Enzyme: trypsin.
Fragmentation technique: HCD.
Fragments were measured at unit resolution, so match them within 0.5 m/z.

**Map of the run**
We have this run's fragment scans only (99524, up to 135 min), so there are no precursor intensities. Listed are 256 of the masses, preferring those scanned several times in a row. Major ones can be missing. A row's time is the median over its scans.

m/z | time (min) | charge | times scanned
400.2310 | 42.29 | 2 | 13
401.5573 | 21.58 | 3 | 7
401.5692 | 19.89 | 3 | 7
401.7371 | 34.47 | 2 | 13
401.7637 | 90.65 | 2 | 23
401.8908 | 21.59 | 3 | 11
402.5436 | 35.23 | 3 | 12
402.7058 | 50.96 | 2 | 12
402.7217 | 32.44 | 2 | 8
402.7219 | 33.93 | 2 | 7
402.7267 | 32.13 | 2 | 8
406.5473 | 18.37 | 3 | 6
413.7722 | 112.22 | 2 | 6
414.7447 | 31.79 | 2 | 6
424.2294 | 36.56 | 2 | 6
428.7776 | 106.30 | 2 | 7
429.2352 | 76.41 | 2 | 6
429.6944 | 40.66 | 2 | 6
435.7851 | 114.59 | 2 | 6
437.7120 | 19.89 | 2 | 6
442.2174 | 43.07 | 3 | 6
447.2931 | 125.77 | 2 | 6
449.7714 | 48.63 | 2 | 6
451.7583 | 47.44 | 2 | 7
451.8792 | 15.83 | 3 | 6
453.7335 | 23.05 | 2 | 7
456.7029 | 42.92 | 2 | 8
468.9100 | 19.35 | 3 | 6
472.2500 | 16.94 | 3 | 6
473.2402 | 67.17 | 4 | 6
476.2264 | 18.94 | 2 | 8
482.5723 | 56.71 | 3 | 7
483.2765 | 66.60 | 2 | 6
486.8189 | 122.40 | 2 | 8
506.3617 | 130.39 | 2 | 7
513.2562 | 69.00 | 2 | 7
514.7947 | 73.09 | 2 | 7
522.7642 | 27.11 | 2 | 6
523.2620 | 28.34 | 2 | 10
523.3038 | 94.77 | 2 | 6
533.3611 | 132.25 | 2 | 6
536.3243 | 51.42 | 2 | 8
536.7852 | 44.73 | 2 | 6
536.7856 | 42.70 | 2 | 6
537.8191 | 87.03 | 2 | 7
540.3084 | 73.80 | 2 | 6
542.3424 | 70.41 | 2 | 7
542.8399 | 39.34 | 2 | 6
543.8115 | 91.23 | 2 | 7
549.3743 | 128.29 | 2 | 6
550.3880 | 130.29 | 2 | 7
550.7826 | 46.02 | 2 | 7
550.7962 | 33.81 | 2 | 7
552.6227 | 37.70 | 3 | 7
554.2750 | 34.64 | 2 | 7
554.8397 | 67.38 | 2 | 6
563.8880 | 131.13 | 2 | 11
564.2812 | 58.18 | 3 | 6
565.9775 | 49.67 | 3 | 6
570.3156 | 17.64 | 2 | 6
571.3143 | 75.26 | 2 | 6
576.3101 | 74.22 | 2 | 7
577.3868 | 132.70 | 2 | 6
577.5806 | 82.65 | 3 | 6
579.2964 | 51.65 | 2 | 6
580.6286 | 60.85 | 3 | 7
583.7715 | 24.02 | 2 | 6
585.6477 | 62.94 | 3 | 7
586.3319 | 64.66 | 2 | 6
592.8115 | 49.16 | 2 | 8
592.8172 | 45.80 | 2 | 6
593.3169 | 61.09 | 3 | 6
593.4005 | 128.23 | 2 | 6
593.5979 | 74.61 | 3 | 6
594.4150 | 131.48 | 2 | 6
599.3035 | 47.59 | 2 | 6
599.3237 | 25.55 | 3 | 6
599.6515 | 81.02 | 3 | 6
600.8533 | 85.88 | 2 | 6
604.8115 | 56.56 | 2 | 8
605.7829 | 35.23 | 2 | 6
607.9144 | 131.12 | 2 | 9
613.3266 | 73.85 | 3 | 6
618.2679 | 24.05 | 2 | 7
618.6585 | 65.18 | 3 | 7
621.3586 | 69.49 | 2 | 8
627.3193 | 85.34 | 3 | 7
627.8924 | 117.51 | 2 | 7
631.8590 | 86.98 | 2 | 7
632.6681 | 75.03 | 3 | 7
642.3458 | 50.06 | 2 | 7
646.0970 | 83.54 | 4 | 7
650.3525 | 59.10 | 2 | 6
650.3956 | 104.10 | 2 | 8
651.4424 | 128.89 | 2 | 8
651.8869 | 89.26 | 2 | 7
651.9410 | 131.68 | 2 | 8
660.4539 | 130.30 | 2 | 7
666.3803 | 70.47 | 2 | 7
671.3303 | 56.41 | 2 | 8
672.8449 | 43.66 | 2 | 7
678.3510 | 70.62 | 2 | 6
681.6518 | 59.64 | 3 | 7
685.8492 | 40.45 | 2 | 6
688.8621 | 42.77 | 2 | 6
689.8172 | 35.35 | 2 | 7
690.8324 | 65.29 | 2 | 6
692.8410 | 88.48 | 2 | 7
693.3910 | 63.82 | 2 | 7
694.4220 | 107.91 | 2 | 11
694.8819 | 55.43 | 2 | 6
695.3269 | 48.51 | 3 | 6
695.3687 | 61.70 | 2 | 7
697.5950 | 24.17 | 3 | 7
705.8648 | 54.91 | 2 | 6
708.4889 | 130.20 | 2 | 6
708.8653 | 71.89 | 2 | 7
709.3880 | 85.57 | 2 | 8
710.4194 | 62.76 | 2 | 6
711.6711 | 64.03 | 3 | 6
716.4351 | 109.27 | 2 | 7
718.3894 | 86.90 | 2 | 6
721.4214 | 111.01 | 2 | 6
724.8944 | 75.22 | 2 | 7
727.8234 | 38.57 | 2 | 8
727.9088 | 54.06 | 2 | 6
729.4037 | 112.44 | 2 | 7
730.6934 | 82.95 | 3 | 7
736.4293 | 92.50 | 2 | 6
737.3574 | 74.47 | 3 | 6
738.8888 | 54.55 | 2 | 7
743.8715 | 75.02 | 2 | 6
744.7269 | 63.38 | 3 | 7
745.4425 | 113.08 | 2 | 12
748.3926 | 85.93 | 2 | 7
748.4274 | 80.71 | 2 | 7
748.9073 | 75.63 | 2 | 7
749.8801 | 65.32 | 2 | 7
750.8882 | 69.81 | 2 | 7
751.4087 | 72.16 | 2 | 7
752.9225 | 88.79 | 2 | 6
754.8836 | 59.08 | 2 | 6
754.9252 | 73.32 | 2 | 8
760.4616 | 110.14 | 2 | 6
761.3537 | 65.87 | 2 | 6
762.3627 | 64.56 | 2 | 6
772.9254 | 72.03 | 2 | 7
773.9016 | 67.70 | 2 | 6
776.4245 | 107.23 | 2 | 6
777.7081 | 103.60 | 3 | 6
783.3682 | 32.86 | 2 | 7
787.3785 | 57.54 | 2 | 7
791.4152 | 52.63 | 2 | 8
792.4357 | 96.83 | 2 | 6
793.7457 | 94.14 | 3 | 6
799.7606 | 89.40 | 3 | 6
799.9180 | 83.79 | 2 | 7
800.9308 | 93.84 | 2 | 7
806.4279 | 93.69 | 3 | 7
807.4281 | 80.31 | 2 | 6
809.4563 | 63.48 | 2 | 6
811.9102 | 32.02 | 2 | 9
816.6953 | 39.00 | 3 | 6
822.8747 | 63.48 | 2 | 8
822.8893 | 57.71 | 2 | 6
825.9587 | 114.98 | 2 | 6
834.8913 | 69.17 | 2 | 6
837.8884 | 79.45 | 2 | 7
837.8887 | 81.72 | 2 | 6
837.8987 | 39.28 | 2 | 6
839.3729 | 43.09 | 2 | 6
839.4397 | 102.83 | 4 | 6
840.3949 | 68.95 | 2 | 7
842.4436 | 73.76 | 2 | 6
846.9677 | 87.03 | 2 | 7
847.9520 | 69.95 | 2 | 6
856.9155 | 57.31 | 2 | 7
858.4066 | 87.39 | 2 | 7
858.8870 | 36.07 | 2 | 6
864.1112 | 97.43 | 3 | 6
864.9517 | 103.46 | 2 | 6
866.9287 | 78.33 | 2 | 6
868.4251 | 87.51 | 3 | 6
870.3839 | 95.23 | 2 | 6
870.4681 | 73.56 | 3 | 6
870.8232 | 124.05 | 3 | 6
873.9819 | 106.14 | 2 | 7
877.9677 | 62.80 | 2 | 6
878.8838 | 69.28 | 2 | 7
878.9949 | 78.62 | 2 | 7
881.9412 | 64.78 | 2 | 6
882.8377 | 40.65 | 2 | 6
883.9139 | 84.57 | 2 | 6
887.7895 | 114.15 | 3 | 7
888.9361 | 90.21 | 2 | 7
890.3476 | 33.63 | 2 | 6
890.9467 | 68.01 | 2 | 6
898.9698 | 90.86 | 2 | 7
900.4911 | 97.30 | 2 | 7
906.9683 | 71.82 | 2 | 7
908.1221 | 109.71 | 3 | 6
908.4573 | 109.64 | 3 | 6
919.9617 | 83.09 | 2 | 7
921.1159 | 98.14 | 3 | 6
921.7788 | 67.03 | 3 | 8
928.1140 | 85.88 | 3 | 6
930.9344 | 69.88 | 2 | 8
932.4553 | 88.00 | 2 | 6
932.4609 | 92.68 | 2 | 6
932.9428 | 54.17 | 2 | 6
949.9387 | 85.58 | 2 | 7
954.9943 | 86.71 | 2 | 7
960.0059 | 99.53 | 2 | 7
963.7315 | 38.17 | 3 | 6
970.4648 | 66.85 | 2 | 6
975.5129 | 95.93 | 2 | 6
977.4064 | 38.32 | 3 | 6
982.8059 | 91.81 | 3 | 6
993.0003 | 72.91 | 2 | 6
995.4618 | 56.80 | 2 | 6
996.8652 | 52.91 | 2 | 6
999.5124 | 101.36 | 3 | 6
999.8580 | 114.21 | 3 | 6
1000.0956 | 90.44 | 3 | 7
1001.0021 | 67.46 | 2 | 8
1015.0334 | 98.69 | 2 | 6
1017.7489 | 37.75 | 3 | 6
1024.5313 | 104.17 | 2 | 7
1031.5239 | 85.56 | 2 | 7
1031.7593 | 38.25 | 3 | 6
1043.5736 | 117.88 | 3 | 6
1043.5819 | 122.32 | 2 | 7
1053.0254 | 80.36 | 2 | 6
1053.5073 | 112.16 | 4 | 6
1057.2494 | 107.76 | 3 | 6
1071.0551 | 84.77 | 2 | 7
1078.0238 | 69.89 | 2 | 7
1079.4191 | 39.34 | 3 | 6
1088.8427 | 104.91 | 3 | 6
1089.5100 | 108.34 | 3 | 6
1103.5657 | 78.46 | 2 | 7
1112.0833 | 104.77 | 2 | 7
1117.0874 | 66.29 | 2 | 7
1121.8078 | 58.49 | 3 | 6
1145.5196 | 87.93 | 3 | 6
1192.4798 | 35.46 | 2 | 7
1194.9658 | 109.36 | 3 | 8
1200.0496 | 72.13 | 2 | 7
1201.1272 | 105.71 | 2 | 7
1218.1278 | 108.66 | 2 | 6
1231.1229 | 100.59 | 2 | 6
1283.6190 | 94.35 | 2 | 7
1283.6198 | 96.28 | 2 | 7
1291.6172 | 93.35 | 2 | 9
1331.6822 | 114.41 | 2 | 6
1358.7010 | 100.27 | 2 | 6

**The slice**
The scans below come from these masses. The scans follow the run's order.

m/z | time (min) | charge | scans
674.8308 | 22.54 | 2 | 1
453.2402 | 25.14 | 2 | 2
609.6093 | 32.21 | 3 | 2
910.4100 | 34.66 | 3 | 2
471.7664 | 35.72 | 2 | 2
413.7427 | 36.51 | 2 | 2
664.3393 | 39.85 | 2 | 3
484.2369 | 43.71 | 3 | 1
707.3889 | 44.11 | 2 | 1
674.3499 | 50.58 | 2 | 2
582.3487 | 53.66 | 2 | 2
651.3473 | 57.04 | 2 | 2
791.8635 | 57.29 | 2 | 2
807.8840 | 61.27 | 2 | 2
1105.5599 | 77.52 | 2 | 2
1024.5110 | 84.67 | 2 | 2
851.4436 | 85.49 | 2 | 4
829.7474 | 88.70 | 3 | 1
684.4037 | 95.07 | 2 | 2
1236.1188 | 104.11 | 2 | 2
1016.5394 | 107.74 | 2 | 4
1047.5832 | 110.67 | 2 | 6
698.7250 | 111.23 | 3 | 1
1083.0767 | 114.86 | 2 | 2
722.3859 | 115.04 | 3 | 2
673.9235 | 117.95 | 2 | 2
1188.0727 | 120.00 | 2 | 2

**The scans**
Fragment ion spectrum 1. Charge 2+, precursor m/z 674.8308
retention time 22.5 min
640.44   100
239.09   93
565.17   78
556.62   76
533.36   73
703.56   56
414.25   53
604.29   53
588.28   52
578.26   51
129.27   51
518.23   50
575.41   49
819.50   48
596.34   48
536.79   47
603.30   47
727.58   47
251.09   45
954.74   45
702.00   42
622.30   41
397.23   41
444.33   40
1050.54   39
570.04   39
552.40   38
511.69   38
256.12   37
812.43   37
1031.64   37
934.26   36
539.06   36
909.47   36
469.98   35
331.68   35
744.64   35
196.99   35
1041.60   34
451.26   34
Ions assigned: none
Potential peptides: no reliable match

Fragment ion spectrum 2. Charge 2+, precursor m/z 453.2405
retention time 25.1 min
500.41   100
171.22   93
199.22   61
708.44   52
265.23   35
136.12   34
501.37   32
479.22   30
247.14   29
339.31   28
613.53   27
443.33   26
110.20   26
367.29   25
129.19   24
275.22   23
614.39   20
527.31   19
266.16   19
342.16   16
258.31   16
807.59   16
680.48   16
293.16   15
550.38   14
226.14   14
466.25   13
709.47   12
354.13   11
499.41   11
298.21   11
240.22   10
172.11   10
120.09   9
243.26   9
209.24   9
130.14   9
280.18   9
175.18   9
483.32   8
Ions assigned:
mz,ion
275.22,y2+ +QK
443.33,y4+ +PA
500.41,y5+ +G
613.53,y6+ +I
293.16,b2+ +EY
129.19,y1-H2O+
483.32,y5-NH3+
265.23,a2+
136.12,imm(Y)
501.37,y5+ isotope
Potential peptides:
* EYIGPAQK (very strong)

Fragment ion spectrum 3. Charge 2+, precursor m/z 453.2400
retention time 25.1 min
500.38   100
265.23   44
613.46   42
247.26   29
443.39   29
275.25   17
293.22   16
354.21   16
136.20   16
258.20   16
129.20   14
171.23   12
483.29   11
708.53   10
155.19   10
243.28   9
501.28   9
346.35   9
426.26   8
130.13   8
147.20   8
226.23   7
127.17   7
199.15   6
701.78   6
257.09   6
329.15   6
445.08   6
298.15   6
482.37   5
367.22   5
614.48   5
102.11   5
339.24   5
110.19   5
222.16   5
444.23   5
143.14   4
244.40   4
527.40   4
The same precursor as scan 2 and at about the same time. The peaks in common include scan 2's b2+, y2+, y4+, y5+ and y6+.
Ions assigned:
mz,ion
147.20,y1+ +K
275.25,y2+ +Q
346.35,y3+ +A
443.39,y4+ +P
222.16,y4++
500.38,y5+ +G
613.46,y6+ +I
293.22,b2+ +EY
129.20,y1-H2O+
258.20,y2-NH3+
426.26,y4-NH3+
482.37,y5-H2O+
483.29,y5-NH3+
102.11,a1+
265.23,a2+
136.20,imm(Y)
444.23,y4+ isotope
501.28,y5+ isotope
614.48,y6+ isotope
Potential peptides:
* EYIGPAQK (very strong)

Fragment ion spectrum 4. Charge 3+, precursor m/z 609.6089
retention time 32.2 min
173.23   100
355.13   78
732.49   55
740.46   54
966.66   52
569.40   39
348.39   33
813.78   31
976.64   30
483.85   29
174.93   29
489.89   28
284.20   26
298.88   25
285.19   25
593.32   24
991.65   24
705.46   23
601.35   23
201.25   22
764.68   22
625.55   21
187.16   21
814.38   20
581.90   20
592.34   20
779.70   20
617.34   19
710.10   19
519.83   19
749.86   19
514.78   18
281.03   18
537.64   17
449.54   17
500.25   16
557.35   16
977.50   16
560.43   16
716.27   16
Ions assigned:
mz,ion
560.43,y4+
281.03,y4++
617.34,y5+ +G
732.49,y6+ +N[Deamidated]
966.66,y8+ +PH
483.85,y8++
581.90,y10++ +PV
740.46,y13++ +DDS
813.78,y14++ +M[Oxidation]
201.25,b2+ +SI
348.39,b3+ +M[Oxidation]
705.46,b13-H2O++
173.23,a2+
625.55,y11++ or b12-H2O++
Potential peptides:
* SIM[Oxidation]DDSPVPHN[Deamidated]GC[Carbamidomethyl]RPK (very strong)

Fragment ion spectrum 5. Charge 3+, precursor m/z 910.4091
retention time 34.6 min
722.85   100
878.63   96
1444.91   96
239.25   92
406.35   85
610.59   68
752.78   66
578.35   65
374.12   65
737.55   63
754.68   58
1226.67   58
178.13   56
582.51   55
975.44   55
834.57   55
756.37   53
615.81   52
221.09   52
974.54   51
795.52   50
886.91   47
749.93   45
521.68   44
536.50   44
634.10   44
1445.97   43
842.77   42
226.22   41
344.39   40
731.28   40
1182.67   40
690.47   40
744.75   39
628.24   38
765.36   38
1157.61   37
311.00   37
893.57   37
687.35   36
Ions assigned: none
Potential peptides: unknown

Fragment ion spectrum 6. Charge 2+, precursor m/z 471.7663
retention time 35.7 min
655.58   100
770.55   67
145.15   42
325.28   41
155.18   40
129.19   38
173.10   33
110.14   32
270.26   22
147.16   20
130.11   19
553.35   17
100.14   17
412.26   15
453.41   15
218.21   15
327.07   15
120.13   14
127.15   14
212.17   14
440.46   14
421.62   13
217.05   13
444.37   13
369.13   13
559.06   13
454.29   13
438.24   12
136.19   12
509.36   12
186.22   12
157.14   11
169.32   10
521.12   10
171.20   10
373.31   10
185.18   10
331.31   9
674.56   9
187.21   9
Ions assigned:
mz,ion
147.16,y1+ +K
218.21,y2+ +A
331.31,y3+ +L
444.37,y4+ +L
655.58,y6+ +PN
770.55,y7+ +D
173.10,b2+ +AT
129.19,y1-H2O+
155.18,b2-H2O+
145.15,a2+
Potential peptides:
* ATDPNLLAK (very strong)

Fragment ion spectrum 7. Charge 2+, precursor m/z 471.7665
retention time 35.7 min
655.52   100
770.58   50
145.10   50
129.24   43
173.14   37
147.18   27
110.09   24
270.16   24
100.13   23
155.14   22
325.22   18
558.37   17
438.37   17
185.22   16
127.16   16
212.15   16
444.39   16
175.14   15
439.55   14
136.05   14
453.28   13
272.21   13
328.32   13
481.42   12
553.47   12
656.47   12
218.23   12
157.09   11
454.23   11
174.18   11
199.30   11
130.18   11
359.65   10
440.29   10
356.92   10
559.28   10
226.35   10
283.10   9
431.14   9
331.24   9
Same precursor as scan 6 and at about the same time. The peaks in common include scan 6's b2+, y1+, y2+, y3+, y4+, y6+ and y7+.
Ions assigned:
mz,ion
147.18,y1+ +K
218.23,y2+ +A
331.24,y3+ +L
444.39,y4+ +L
558.37,y5+ +N
655.52,y6+ +P
328.32,y6++
770.58,y7+ +D
173.14,b2+ +AT
129.24,y1-H2O+
155.14,b2-H2O+
270.16,b3-H2O+
145.10,a2+
656.47,y6+ isotope
Potential peptides:
* ATDPNLLAK (very strong)

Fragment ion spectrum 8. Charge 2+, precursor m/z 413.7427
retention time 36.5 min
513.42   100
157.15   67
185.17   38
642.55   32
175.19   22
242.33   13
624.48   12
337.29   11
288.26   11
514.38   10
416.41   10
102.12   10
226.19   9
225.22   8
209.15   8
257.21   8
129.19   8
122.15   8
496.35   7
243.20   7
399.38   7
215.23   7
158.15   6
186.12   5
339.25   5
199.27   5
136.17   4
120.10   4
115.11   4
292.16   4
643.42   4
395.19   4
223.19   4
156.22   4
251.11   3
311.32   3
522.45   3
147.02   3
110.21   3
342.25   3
Ions assigned:
mz,ion
175.19,y1+ +R
288.26,y2+ +L
416.41,y3+ +Q
513.42,y4+ +P
257.21,y4++
642.55,y5+ +E
185.17,b2+ +AL
399.38,y3-NH3+
496.35,y4-NH3+
157.15,a2+ or y1-H2O+
624.48,a6+ or y5-H2O+
514.38,y4+ isotope
643.42,y5+ isotope
Potential peptides:
* ALEPQLR (very strong)

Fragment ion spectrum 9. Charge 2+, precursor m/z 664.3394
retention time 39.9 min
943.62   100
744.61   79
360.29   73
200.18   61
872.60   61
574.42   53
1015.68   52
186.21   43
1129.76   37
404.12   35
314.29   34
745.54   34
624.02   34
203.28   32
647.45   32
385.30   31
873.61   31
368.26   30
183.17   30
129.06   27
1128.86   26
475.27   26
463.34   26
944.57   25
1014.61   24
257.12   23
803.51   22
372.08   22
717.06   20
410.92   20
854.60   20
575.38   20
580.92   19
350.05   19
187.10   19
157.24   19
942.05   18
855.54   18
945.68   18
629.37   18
Ions assigned:
mz,ion
360.29,y4+
475.27,y5+ +D
574.42,y6+ +V
744.61,y8+ +GI
872.60,y9+ +Q
943.62,y10+ +A
1014.61,y11+ +A
1128.86,y12+ +N
200.18,b2+ +AQ
314.29,b3+ +N
385.30,b4+ +A
157.24,y1-H2O+
854.60,y9-H2O+
463.34,y10-H2O++
183.17,b2-NH3+
368.26,b4-NH3+
575.38,y6+ isotope
745.54,y8+ isotope
873.61,y9+ isotope
944.57,y10+ isotope
Potential peptides:
* AQNAAQGIVDAGGR (very strong)

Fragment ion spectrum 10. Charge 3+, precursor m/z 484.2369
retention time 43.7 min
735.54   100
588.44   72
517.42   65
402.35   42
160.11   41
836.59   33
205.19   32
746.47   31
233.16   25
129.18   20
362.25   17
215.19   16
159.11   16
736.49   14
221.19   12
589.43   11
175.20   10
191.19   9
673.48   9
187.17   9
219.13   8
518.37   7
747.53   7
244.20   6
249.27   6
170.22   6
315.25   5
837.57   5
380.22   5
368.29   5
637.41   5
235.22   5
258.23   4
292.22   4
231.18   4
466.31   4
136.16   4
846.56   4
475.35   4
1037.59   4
Ions assigned:
mz,ion
175.20,y1+ +R
746.47,y6+
1037.59,y8+ +YK
129.18,b2+ +AG
315.25,b3+ +W
136.16,imm(Y)
159.11,imm(W)
747.53,y6+ isotope
Potential peptides:
* AGWVYKPTDEER (strong)

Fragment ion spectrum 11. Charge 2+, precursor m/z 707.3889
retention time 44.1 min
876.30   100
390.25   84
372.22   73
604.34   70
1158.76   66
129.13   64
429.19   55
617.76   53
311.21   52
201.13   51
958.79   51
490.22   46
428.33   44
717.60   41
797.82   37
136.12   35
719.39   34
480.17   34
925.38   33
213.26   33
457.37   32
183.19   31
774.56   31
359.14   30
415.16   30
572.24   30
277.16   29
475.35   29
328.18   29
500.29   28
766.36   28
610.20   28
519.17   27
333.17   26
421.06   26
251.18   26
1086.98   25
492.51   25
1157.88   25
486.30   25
Ions assigned:
mz,ion
617.76,y5+
359.14,y6++ +V
958.79,y8+ +EI
480.17,y8++
1086.98,y9+ +Q
1157.88,y10+ +A
328.18,b3+ +KQA
797.82,b7+
Potential peptides:
* KQAQEIVELEAR (very strong)

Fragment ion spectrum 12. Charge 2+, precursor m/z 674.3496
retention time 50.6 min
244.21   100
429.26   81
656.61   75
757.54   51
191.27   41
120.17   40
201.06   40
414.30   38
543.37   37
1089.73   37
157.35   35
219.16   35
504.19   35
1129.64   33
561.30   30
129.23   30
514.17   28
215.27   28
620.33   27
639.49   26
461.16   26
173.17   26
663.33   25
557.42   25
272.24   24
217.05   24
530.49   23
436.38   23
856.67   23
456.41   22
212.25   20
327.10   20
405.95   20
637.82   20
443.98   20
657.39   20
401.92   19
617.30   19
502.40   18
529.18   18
Ions assigned:
mz,ion
429.26,y4+
543.37,y5+ +N
656.61,y6+ +L
757.54,y7+ +T
856.67,y8+ +V
1129.64,y11+ +EGS
219.16,b2+ +FA
129.23,y1-H2O+
639.49,y6-NH3+
191.27,a2+
Potential peptides:
* FAEGSVTLNPGQK (very strong)

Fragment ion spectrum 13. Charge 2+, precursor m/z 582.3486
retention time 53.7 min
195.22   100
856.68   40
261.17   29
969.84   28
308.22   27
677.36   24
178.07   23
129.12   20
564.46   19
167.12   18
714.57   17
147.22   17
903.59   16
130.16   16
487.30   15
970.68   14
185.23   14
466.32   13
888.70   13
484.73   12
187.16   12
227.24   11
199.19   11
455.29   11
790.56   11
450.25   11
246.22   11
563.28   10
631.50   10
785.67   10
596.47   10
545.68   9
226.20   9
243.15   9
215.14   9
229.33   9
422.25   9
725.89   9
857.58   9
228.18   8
Ions assigned:
mz,ion
147.22,y1+ +K
261.17,y2+ +N
487.30,y4+ +LI
714.57,y6+ +IN
785.67,y7+ +A
856.68,y8+ +A
969.84,y9+ +L
195.22,b2+ +GH
308.22,b3+ +L
450.25,b5+ +AA
563.28,b6+ +I
677.36,b7+ +N
790.56,b8+ +L
903.59,b9+ +I
129.12,y1-H2O+
243.15,y2-H2O+
167.12,a2+
857.58,y8+ isotope
970.68,y9+ isotope
Potential peptides:
* GHLAAINLINK (very strong)

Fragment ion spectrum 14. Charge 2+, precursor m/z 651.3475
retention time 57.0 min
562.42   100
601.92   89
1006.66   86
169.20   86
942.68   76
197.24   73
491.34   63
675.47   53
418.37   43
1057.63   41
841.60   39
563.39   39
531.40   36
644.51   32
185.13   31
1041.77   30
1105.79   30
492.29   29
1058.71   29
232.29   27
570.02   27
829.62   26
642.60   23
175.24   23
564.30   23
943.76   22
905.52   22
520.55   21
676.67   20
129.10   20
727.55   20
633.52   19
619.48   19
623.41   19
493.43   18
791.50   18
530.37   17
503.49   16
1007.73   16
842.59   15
Ions assigned:
mz,ion
175.24,y1+ +R
232.29,y2+ +G
418.37,y4+ +GE
531.40,y5+ +L
644.51,y6+ +L
791.50,y7+ +M[Oxidation]
905.52,y8+ +N
1006.66,y9+ +T
1105.79,y10+ +V
601.92,y11++ +P
197.24,b2+ +VP
169.20,a2+
642.60,precursor-H2O++
1007.73,y9+ isotope
Potential peptides:
* VPVTNM[Oxidation]LLGEGR (very strong)

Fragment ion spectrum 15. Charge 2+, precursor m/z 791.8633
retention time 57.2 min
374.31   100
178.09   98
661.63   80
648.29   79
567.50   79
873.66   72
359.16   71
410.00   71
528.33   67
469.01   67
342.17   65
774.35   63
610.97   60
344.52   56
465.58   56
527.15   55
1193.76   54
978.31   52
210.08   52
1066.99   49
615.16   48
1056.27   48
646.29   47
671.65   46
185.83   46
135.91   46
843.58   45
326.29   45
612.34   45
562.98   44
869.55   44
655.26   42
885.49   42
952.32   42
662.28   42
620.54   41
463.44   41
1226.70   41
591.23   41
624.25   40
Ions assigned:
mz,ion
646.29,y5+
359.16,y6++ +A
1226.70,y10+
Potential peptides:
* QEVC[Carbamidomethyl]AMM[Oxidation]ALNMLR (very weak)
* QEVC[Carbamidomethyl]AM[Oxidation]MALNMLR (very weak)
* QEVC[Carbamidomethyl]AMMALNM[Oxidation]LR (very weak)
The doubt is over which residue is modified.

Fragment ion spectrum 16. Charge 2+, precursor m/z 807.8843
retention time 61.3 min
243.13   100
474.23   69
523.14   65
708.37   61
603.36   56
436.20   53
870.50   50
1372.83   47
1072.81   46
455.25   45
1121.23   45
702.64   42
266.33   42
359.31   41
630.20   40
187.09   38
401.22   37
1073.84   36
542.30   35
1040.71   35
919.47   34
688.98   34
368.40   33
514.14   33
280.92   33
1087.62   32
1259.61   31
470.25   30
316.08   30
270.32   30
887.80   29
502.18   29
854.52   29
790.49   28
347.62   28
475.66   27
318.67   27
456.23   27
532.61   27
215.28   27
Ions assigned:
mz,ion
359.31,y3+ +ALR
474.23,y4+ +D
702.64,y6+ +EV
870.50,y8+ +PA
436.20,y8++
1072.81,y10+ +DS
1372.83,y14+
243.13,b2+ +EL
270.32,y2-H2O+
215.28,a2+
1073.84,y10+ isotope
Potential peptides:
* ELGGGEDSPAEVDALR (strong)

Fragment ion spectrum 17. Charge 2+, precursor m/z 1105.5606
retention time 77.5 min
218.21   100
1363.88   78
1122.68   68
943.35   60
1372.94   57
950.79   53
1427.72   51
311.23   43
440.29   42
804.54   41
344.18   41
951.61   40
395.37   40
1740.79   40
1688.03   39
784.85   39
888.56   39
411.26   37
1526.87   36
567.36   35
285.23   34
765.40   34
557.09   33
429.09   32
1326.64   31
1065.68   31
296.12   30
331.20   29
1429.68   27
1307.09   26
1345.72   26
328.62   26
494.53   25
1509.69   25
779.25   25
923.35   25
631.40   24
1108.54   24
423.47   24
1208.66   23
Ions assigned:
mz,ion
218.21,y2+ +AK
950.79,y10+
1065.68,y11+ +N[Deamidated]
1122.68,y12+ +G
1427.72,y15+ +GTM[Oxidation]
1526.87,y16+ +V
328.62,b3+ +IIT
1688.03,b18+
1509.69,y16-NH3+
423.47,b4-H2O+
567.36,b6-H2O+
951.61,y10+ isotope
Potential peptides:
* IITIGSVVGTM[Oxidation]GN[Deamidated]GGQANYAAAK (moderate)
* IITIGSVVGTM[Oxidation]GNGGQAN[Deamidated]YAAAK (very weak)
* IITIGSVVGTM[Oxidation]GNGGQ[Deamidated]ANYAAAK (very weak)
The doubt is over which residue is modified.

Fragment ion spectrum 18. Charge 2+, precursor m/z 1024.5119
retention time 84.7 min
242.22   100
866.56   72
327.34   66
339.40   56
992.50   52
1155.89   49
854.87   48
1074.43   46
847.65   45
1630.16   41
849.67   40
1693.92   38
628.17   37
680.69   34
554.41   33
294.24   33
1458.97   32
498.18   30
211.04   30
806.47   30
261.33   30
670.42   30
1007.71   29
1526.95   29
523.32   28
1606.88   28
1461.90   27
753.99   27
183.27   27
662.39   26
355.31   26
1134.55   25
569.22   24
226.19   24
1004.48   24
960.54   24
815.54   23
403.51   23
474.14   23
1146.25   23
Ions assigned:
mz,ion
294.24,y2+ +FK
1693.92,y15+
847.65,y15++
242.22,b3+ +LGA
355.31,b4+ +I
1007.71,b10-NH3+
327.34,a4+
523.32,y4+ or b6+
Potential peptides:
* LGAIPAPIQYPM[Oxidation]GAENDFK (weak)

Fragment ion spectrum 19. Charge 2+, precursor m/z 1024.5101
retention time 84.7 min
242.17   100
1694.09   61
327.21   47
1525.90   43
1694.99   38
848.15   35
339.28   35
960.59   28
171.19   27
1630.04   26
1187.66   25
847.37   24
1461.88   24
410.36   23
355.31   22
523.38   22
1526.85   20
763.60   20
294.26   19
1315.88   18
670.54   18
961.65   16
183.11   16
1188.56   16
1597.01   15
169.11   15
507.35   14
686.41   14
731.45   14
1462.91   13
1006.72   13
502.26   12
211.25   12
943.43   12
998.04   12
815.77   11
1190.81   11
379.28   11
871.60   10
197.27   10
Ions assigned:
mz,ion
294.26,y2+ +FK
1187.66,y10+
1315.88,y11+ +Q
1597.01,y14+ +API
1694.09,y15+ +P
847.37,y15++
171.19,b2+ +LG
242.17,b3+ +A
355.31,b4+ +I
1006.72,b10-H2O+
327.21,a4+
523.38,y4+ or b6+
1525.90,y13+ or b15+
1188.56,y10+ isotope
1694.99,y15+ isotope
Potential peptides:
* LGAIPAPIQYPM[Oxidation]GAENDFK (very strong)

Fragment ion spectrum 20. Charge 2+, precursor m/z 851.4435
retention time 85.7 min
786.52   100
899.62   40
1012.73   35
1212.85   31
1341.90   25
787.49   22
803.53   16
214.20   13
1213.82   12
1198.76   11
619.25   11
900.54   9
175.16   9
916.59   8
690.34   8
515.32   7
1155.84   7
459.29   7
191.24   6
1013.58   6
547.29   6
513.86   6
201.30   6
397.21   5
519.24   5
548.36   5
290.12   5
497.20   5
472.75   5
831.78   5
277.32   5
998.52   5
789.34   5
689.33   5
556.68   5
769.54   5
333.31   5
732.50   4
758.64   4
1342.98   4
Ions assigned:
mz,ion
175.16,y1+ +R
769.54,y6+
916.59,y7+ +M[Oxidation]
214.20,b3+ +AAA
786.52,b8+
899.62,y7-NH3+
787.49,b8+ isotope
900.54,y7-NH3+ isotope
Potential peptides:
* AAAQSSNRM[Oxidation]LDRPLR (strong)

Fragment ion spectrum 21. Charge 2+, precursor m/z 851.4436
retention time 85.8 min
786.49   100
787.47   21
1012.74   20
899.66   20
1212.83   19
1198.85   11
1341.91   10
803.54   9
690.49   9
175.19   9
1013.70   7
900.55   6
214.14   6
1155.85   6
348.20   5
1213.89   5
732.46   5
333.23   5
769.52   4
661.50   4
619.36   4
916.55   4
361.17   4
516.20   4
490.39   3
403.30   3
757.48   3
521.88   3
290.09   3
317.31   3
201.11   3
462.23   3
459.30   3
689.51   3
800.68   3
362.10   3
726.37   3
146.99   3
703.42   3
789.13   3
The same precursor as scan 20 and at about the same time. The peaks in common include scan 20's b3+, b8+, y1+, y6+ and y7+.
Ions assigned:
mz,ion
175.19,y1+ +R
769.52,y6+
916.55,y7+ +M[Oxidation]
214.14,b3+ +AAA
516.20,b6+ +QSS
786.49,b8+ +NR
899.66,y7-NH3+
787.47,b8+ isotope
900.55,y7-NH3+ isotope
Potential peptides:
* AAAQSSNRM[Oxidation]LDRPLR (strong)

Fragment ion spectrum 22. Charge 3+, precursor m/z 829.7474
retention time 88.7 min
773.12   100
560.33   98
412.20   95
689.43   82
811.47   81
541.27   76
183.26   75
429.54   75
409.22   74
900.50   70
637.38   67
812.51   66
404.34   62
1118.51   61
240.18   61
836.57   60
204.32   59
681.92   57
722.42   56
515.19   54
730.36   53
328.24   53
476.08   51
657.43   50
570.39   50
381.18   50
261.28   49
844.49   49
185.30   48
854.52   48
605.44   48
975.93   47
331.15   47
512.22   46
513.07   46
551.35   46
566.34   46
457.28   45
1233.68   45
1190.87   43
Ions assigned:
mz,ion
204.32,y2+ +GK
689.43,y7+
836.57,y8+ +M[Oxidation]
1118.51,y11+ +PAN
1233.68,y12+ +D
722.42,y14++ +PI
730.36,b8+
Potential peptides:
* ASDEGGNVTIVPIDPANM[Oxidation]PAAFVGK via the M+1 peak (strong)

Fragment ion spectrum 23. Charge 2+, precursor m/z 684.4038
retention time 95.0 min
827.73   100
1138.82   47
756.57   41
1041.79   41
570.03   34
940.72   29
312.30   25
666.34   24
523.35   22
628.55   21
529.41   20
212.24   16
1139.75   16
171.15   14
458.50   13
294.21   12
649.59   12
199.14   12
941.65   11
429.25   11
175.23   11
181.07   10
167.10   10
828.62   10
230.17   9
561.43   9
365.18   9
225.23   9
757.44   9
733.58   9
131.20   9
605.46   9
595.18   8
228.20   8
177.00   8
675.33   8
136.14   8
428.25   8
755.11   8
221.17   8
Ions assigned:
mz,ion
175.23,y1+ +R
458.50,y4+ +GLI
529.41,y5+ +A
628.55,y6+ +V
756.57,y7+ +Q
827.73,y8+ +A
940.72,y9+ +L
1041.79,y10+ +T
1138.82,y11+ +P
570.03,y11++
605.46,y12++ +A
230.17,b3+ +ASA
428.25,b5+ +PT
212.24,b3-H2O+
523.35,b6-H2O+
131.20,a2+
675.33,precursor-H2O++
757.44,y7+ isotope
828.62,y8+ isotope
941.65,y9+ isotope
1139.75,y11+ isotope
Potential peptides:
* ASAPTLAQVAGLIR (very strong)

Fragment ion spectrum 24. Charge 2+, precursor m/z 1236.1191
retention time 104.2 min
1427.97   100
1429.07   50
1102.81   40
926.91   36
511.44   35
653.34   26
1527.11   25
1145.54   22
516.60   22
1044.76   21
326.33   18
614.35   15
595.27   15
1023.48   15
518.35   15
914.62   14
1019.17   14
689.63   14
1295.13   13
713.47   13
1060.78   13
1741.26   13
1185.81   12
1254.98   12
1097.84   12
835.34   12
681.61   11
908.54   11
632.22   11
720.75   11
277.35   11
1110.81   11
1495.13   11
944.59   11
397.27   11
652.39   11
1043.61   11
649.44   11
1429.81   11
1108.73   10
Ions assigned:
mz,ion
689.63,y7+
1102.81,y11+
1427.97,y14+ +PID
1527.11,y15+ +V
1741.26,y17+ +TI
944.59,b10+
1043.61,b11+ +V
614.35,b7-NH3+
713.47,b8-NH3+
1429.07,y14+ isotope
Potential peptides:
* ASDEGGNVTIVPIDPANMPAAFVGK via the M+1 peak (weak)

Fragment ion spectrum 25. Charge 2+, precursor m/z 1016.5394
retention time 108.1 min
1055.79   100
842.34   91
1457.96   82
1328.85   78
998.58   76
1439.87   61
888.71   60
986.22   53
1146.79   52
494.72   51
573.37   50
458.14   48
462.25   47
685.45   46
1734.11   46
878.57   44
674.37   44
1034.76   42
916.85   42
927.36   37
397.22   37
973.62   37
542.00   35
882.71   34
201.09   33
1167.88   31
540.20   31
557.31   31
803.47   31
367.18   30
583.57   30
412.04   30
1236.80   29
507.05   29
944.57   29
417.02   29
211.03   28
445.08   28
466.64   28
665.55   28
Ions assigned:
mz,ion
458.14,y4+
573.37,y5+ +D
998.58,y9+
1055.79,y10+ +G
1328.85,y13+ +GTN[Deamidated]
1457.96,y14+ +E
1734.11,y16+ +IY
412.04,b4+
1034.76,b10+
557.31,b5-H2O+
Potential peptides:
* IGQIYEGTN[Deamidated]GIQALDLLGR (strong)

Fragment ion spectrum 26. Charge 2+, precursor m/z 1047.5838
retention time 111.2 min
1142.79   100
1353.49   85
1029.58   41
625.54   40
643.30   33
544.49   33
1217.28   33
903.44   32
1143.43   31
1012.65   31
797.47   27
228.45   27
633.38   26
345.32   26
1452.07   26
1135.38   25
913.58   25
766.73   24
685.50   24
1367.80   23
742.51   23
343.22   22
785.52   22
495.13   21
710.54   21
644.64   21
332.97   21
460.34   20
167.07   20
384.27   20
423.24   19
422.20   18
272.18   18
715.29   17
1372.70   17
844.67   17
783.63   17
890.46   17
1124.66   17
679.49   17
Ions assigned:
mz,ion
422.20,y4+
1142.79,y12+
1452.07,y15+ +VPI
544.49,b7+
643.30,b8+ +V
742.51,b9+ +V
1124.66,y12-H2O+
625.54,b8-H2O+
Potential peptides:
* AAGGSVTVVPIPPADVVAAFAGK (strong)

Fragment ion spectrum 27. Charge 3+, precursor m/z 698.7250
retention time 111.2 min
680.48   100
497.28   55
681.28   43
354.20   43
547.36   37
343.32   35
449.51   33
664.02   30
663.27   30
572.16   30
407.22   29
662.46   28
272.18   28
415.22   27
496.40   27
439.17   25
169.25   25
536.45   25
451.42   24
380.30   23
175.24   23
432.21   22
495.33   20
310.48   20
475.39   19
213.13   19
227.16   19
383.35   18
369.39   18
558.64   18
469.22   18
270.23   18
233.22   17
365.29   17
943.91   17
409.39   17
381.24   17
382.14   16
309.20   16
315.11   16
Ions assigned:
mz,ion
663.27,y7+
572.16,y12++
547.36,y6-NH3+
415.22,a6+
Potential peptides:
* AAGGSVTVVPIPPADVVAAFAGK (weak)

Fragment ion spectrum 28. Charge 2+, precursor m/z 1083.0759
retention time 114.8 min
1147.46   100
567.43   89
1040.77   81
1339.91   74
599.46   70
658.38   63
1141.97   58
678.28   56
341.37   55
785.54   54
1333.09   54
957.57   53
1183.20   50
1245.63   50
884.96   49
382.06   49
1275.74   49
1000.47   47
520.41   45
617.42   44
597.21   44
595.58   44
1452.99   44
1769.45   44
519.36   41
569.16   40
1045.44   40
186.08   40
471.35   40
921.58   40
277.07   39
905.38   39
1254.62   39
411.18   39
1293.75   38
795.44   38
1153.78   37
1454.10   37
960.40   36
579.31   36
Ions assigned:
mz,ion
658.38,y6+
1040.77,y10+
1153.78,y11+ +L
1339.91,y13+ +GE
1452.99,y14+ +L
1293.75,b14+
341.37,y3-H2O+
567.43,b7-NH3+
1275.74,b14-H2O+
1454.10,y14+ isotope
Potential peptides:
* GAAQANAELGELPADVADLIVK (strong)

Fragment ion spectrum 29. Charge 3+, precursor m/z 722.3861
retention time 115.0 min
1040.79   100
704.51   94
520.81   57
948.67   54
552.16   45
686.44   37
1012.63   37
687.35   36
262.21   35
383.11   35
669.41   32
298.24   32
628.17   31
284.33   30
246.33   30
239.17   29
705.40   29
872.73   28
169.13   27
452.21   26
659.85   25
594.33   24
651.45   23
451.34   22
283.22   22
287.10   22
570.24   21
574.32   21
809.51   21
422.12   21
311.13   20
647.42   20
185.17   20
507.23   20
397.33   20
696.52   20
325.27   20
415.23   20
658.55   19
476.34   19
Ions assigned:
mz,ion
246.33,y2+ +VK
658.55,y6+
872.73,y8+ +DV
1040.79,y10+ +PA
1012.63,b11+
507.23,b11++
647.42,b14++ +LPA
311.13,b4-NH3+
809.51,b9-NH3+
Potential peptides:
* GAAQANAELGELPADVADLIVK (weak)

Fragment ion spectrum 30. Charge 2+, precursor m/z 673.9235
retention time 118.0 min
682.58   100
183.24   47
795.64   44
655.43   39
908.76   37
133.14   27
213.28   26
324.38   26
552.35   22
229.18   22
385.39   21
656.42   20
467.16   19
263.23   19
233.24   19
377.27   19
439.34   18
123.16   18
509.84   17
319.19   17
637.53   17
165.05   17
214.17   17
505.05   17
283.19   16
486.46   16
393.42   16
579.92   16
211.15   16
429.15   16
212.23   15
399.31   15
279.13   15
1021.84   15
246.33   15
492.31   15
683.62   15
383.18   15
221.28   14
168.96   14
Ions assigned:
mz,ion
682.58,y6+
795.64,y7+ +L
908.76,y8+ +L
1021.84,y9+ +I
229.18,b2+ +DL
439.34,b4+ +PI
552.35,b5+ +L
211.15,b2-H2O+
683.62,y6+ isotope
Potential peptides:
* DLPILLPIPSLR (strong)

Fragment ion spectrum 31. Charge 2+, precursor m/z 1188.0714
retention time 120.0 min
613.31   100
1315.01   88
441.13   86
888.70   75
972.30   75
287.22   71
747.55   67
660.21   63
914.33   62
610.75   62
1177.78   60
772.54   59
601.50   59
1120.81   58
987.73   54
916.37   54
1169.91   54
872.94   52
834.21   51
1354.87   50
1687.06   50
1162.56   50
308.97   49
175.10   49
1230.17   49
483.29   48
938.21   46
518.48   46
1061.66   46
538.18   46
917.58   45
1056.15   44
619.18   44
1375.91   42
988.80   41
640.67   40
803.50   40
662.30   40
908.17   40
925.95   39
Ions assigned:
mz,ion
175.10,y1+ +R
888.70,y8+
987.73,y9+ +V
1315.01,y12+ +AQQ
613.31,b6+
914.33,b9+ +DDA
1061.66,b10+ +F
988.80,y9+ isotope
Potential peptides:
* SEADPLDDAFAQQVAEIEAVTR (strong)

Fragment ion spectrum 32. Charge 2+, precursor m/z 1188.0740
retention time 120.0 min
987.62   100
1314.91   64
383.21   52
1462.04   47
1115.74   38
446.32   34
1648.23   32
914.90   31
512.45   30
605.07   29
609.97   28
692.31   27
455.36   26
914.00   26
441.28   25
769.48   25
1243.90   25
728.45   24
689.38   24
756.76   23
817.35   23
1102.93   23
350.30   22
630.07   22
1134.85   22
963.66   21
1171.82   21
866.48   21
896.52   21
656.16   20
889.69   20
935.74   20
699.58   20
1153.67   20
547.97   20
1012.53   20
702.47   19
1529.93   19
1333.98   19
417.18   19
Ions assigned:
mz,ion
446.32,y4+
817.35,y7+ +EIE
987.62,y9+ +VA
1115.74,y10+ +Q
1243.90,y11+ +Q
1314.91,y12+ +A
1462.04,y13+ +F
1648.23,y15+ +DA
728.45,b7+
896.52,b9-H2O+
Potential peptides:
* SEADPLDDAFAQQVAEIEAVTR (strong)

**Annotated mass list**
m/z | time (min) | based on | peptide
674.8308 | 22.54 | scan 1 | no label
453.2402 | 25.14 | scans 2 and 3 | EYIGPAQK
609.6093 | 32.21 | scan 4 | SIM[Oxidation]DDSPVPHN[Deamidated]GC[Carbamidomethyl]RPK
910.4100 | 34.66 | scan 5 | no label
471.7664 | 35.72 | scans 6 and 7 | ATDPNLLAK
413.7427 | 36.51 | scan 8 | ALEPQLR
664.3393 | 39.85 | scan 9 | AQNAAQGIVDAGGR
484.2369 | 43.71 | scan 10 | AGWVYKPTDEER
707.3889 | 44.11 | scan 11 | KQAQEIVELEAR
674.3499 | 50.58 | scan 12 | FAEGSVTLNPGQK
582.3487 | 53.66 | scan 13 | GHLAAINLINK
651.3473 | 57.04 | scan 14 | VPVTNM[Oxidation]LLGEGR
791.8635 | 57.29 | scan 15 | QEVC[Carbamidomethyl]AMM[Oxidation]ALNMLR (only a guess)
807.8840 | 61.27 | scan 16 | ELGGGEDSPAEVDALR
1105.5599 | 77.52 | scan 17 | IITIGSVVGTM[Oxidation]GN[Deamidated]GGQANYAAAK (site uncertain)
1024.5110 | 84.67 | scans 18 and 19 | LGAIPAPIQYPM[Oxidation]GAENDFK
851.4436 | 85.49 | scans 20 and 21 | AAAQSSNRM[Oxidation]LDRPLR
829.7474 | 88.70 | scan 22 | ASDEGGNVTIVPIDPANM[Oxidation]PAAFVGK via the M+1 peak
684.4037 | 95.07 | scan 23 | ASAPTLAQVAGLIR
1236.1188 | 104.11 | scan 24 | ASDEGGNVTIVPIDPANMPAAFVGK via the M+1 peak (uncertain)
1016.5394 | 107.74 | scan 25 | IGQIYEGTN[Deamidated]GIQALDLLGR
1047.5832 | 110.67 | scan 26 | AAGGSVTVVPIPPADVVAAFAGK
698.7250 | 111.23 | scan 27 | AAGGSVTVVPIPPADVVAAFAGK (uncertain)
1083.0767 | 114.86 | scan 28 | GAAQANAELGELPADVADLIVK
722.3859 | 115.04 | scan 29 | GAAQANAELGELPADVADLIVK (uncertain)
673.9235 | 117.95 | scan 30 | DLPILLPIPSLR
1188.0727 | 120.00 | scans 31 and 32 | SEADPLDDAFAQQVAEIEAVTR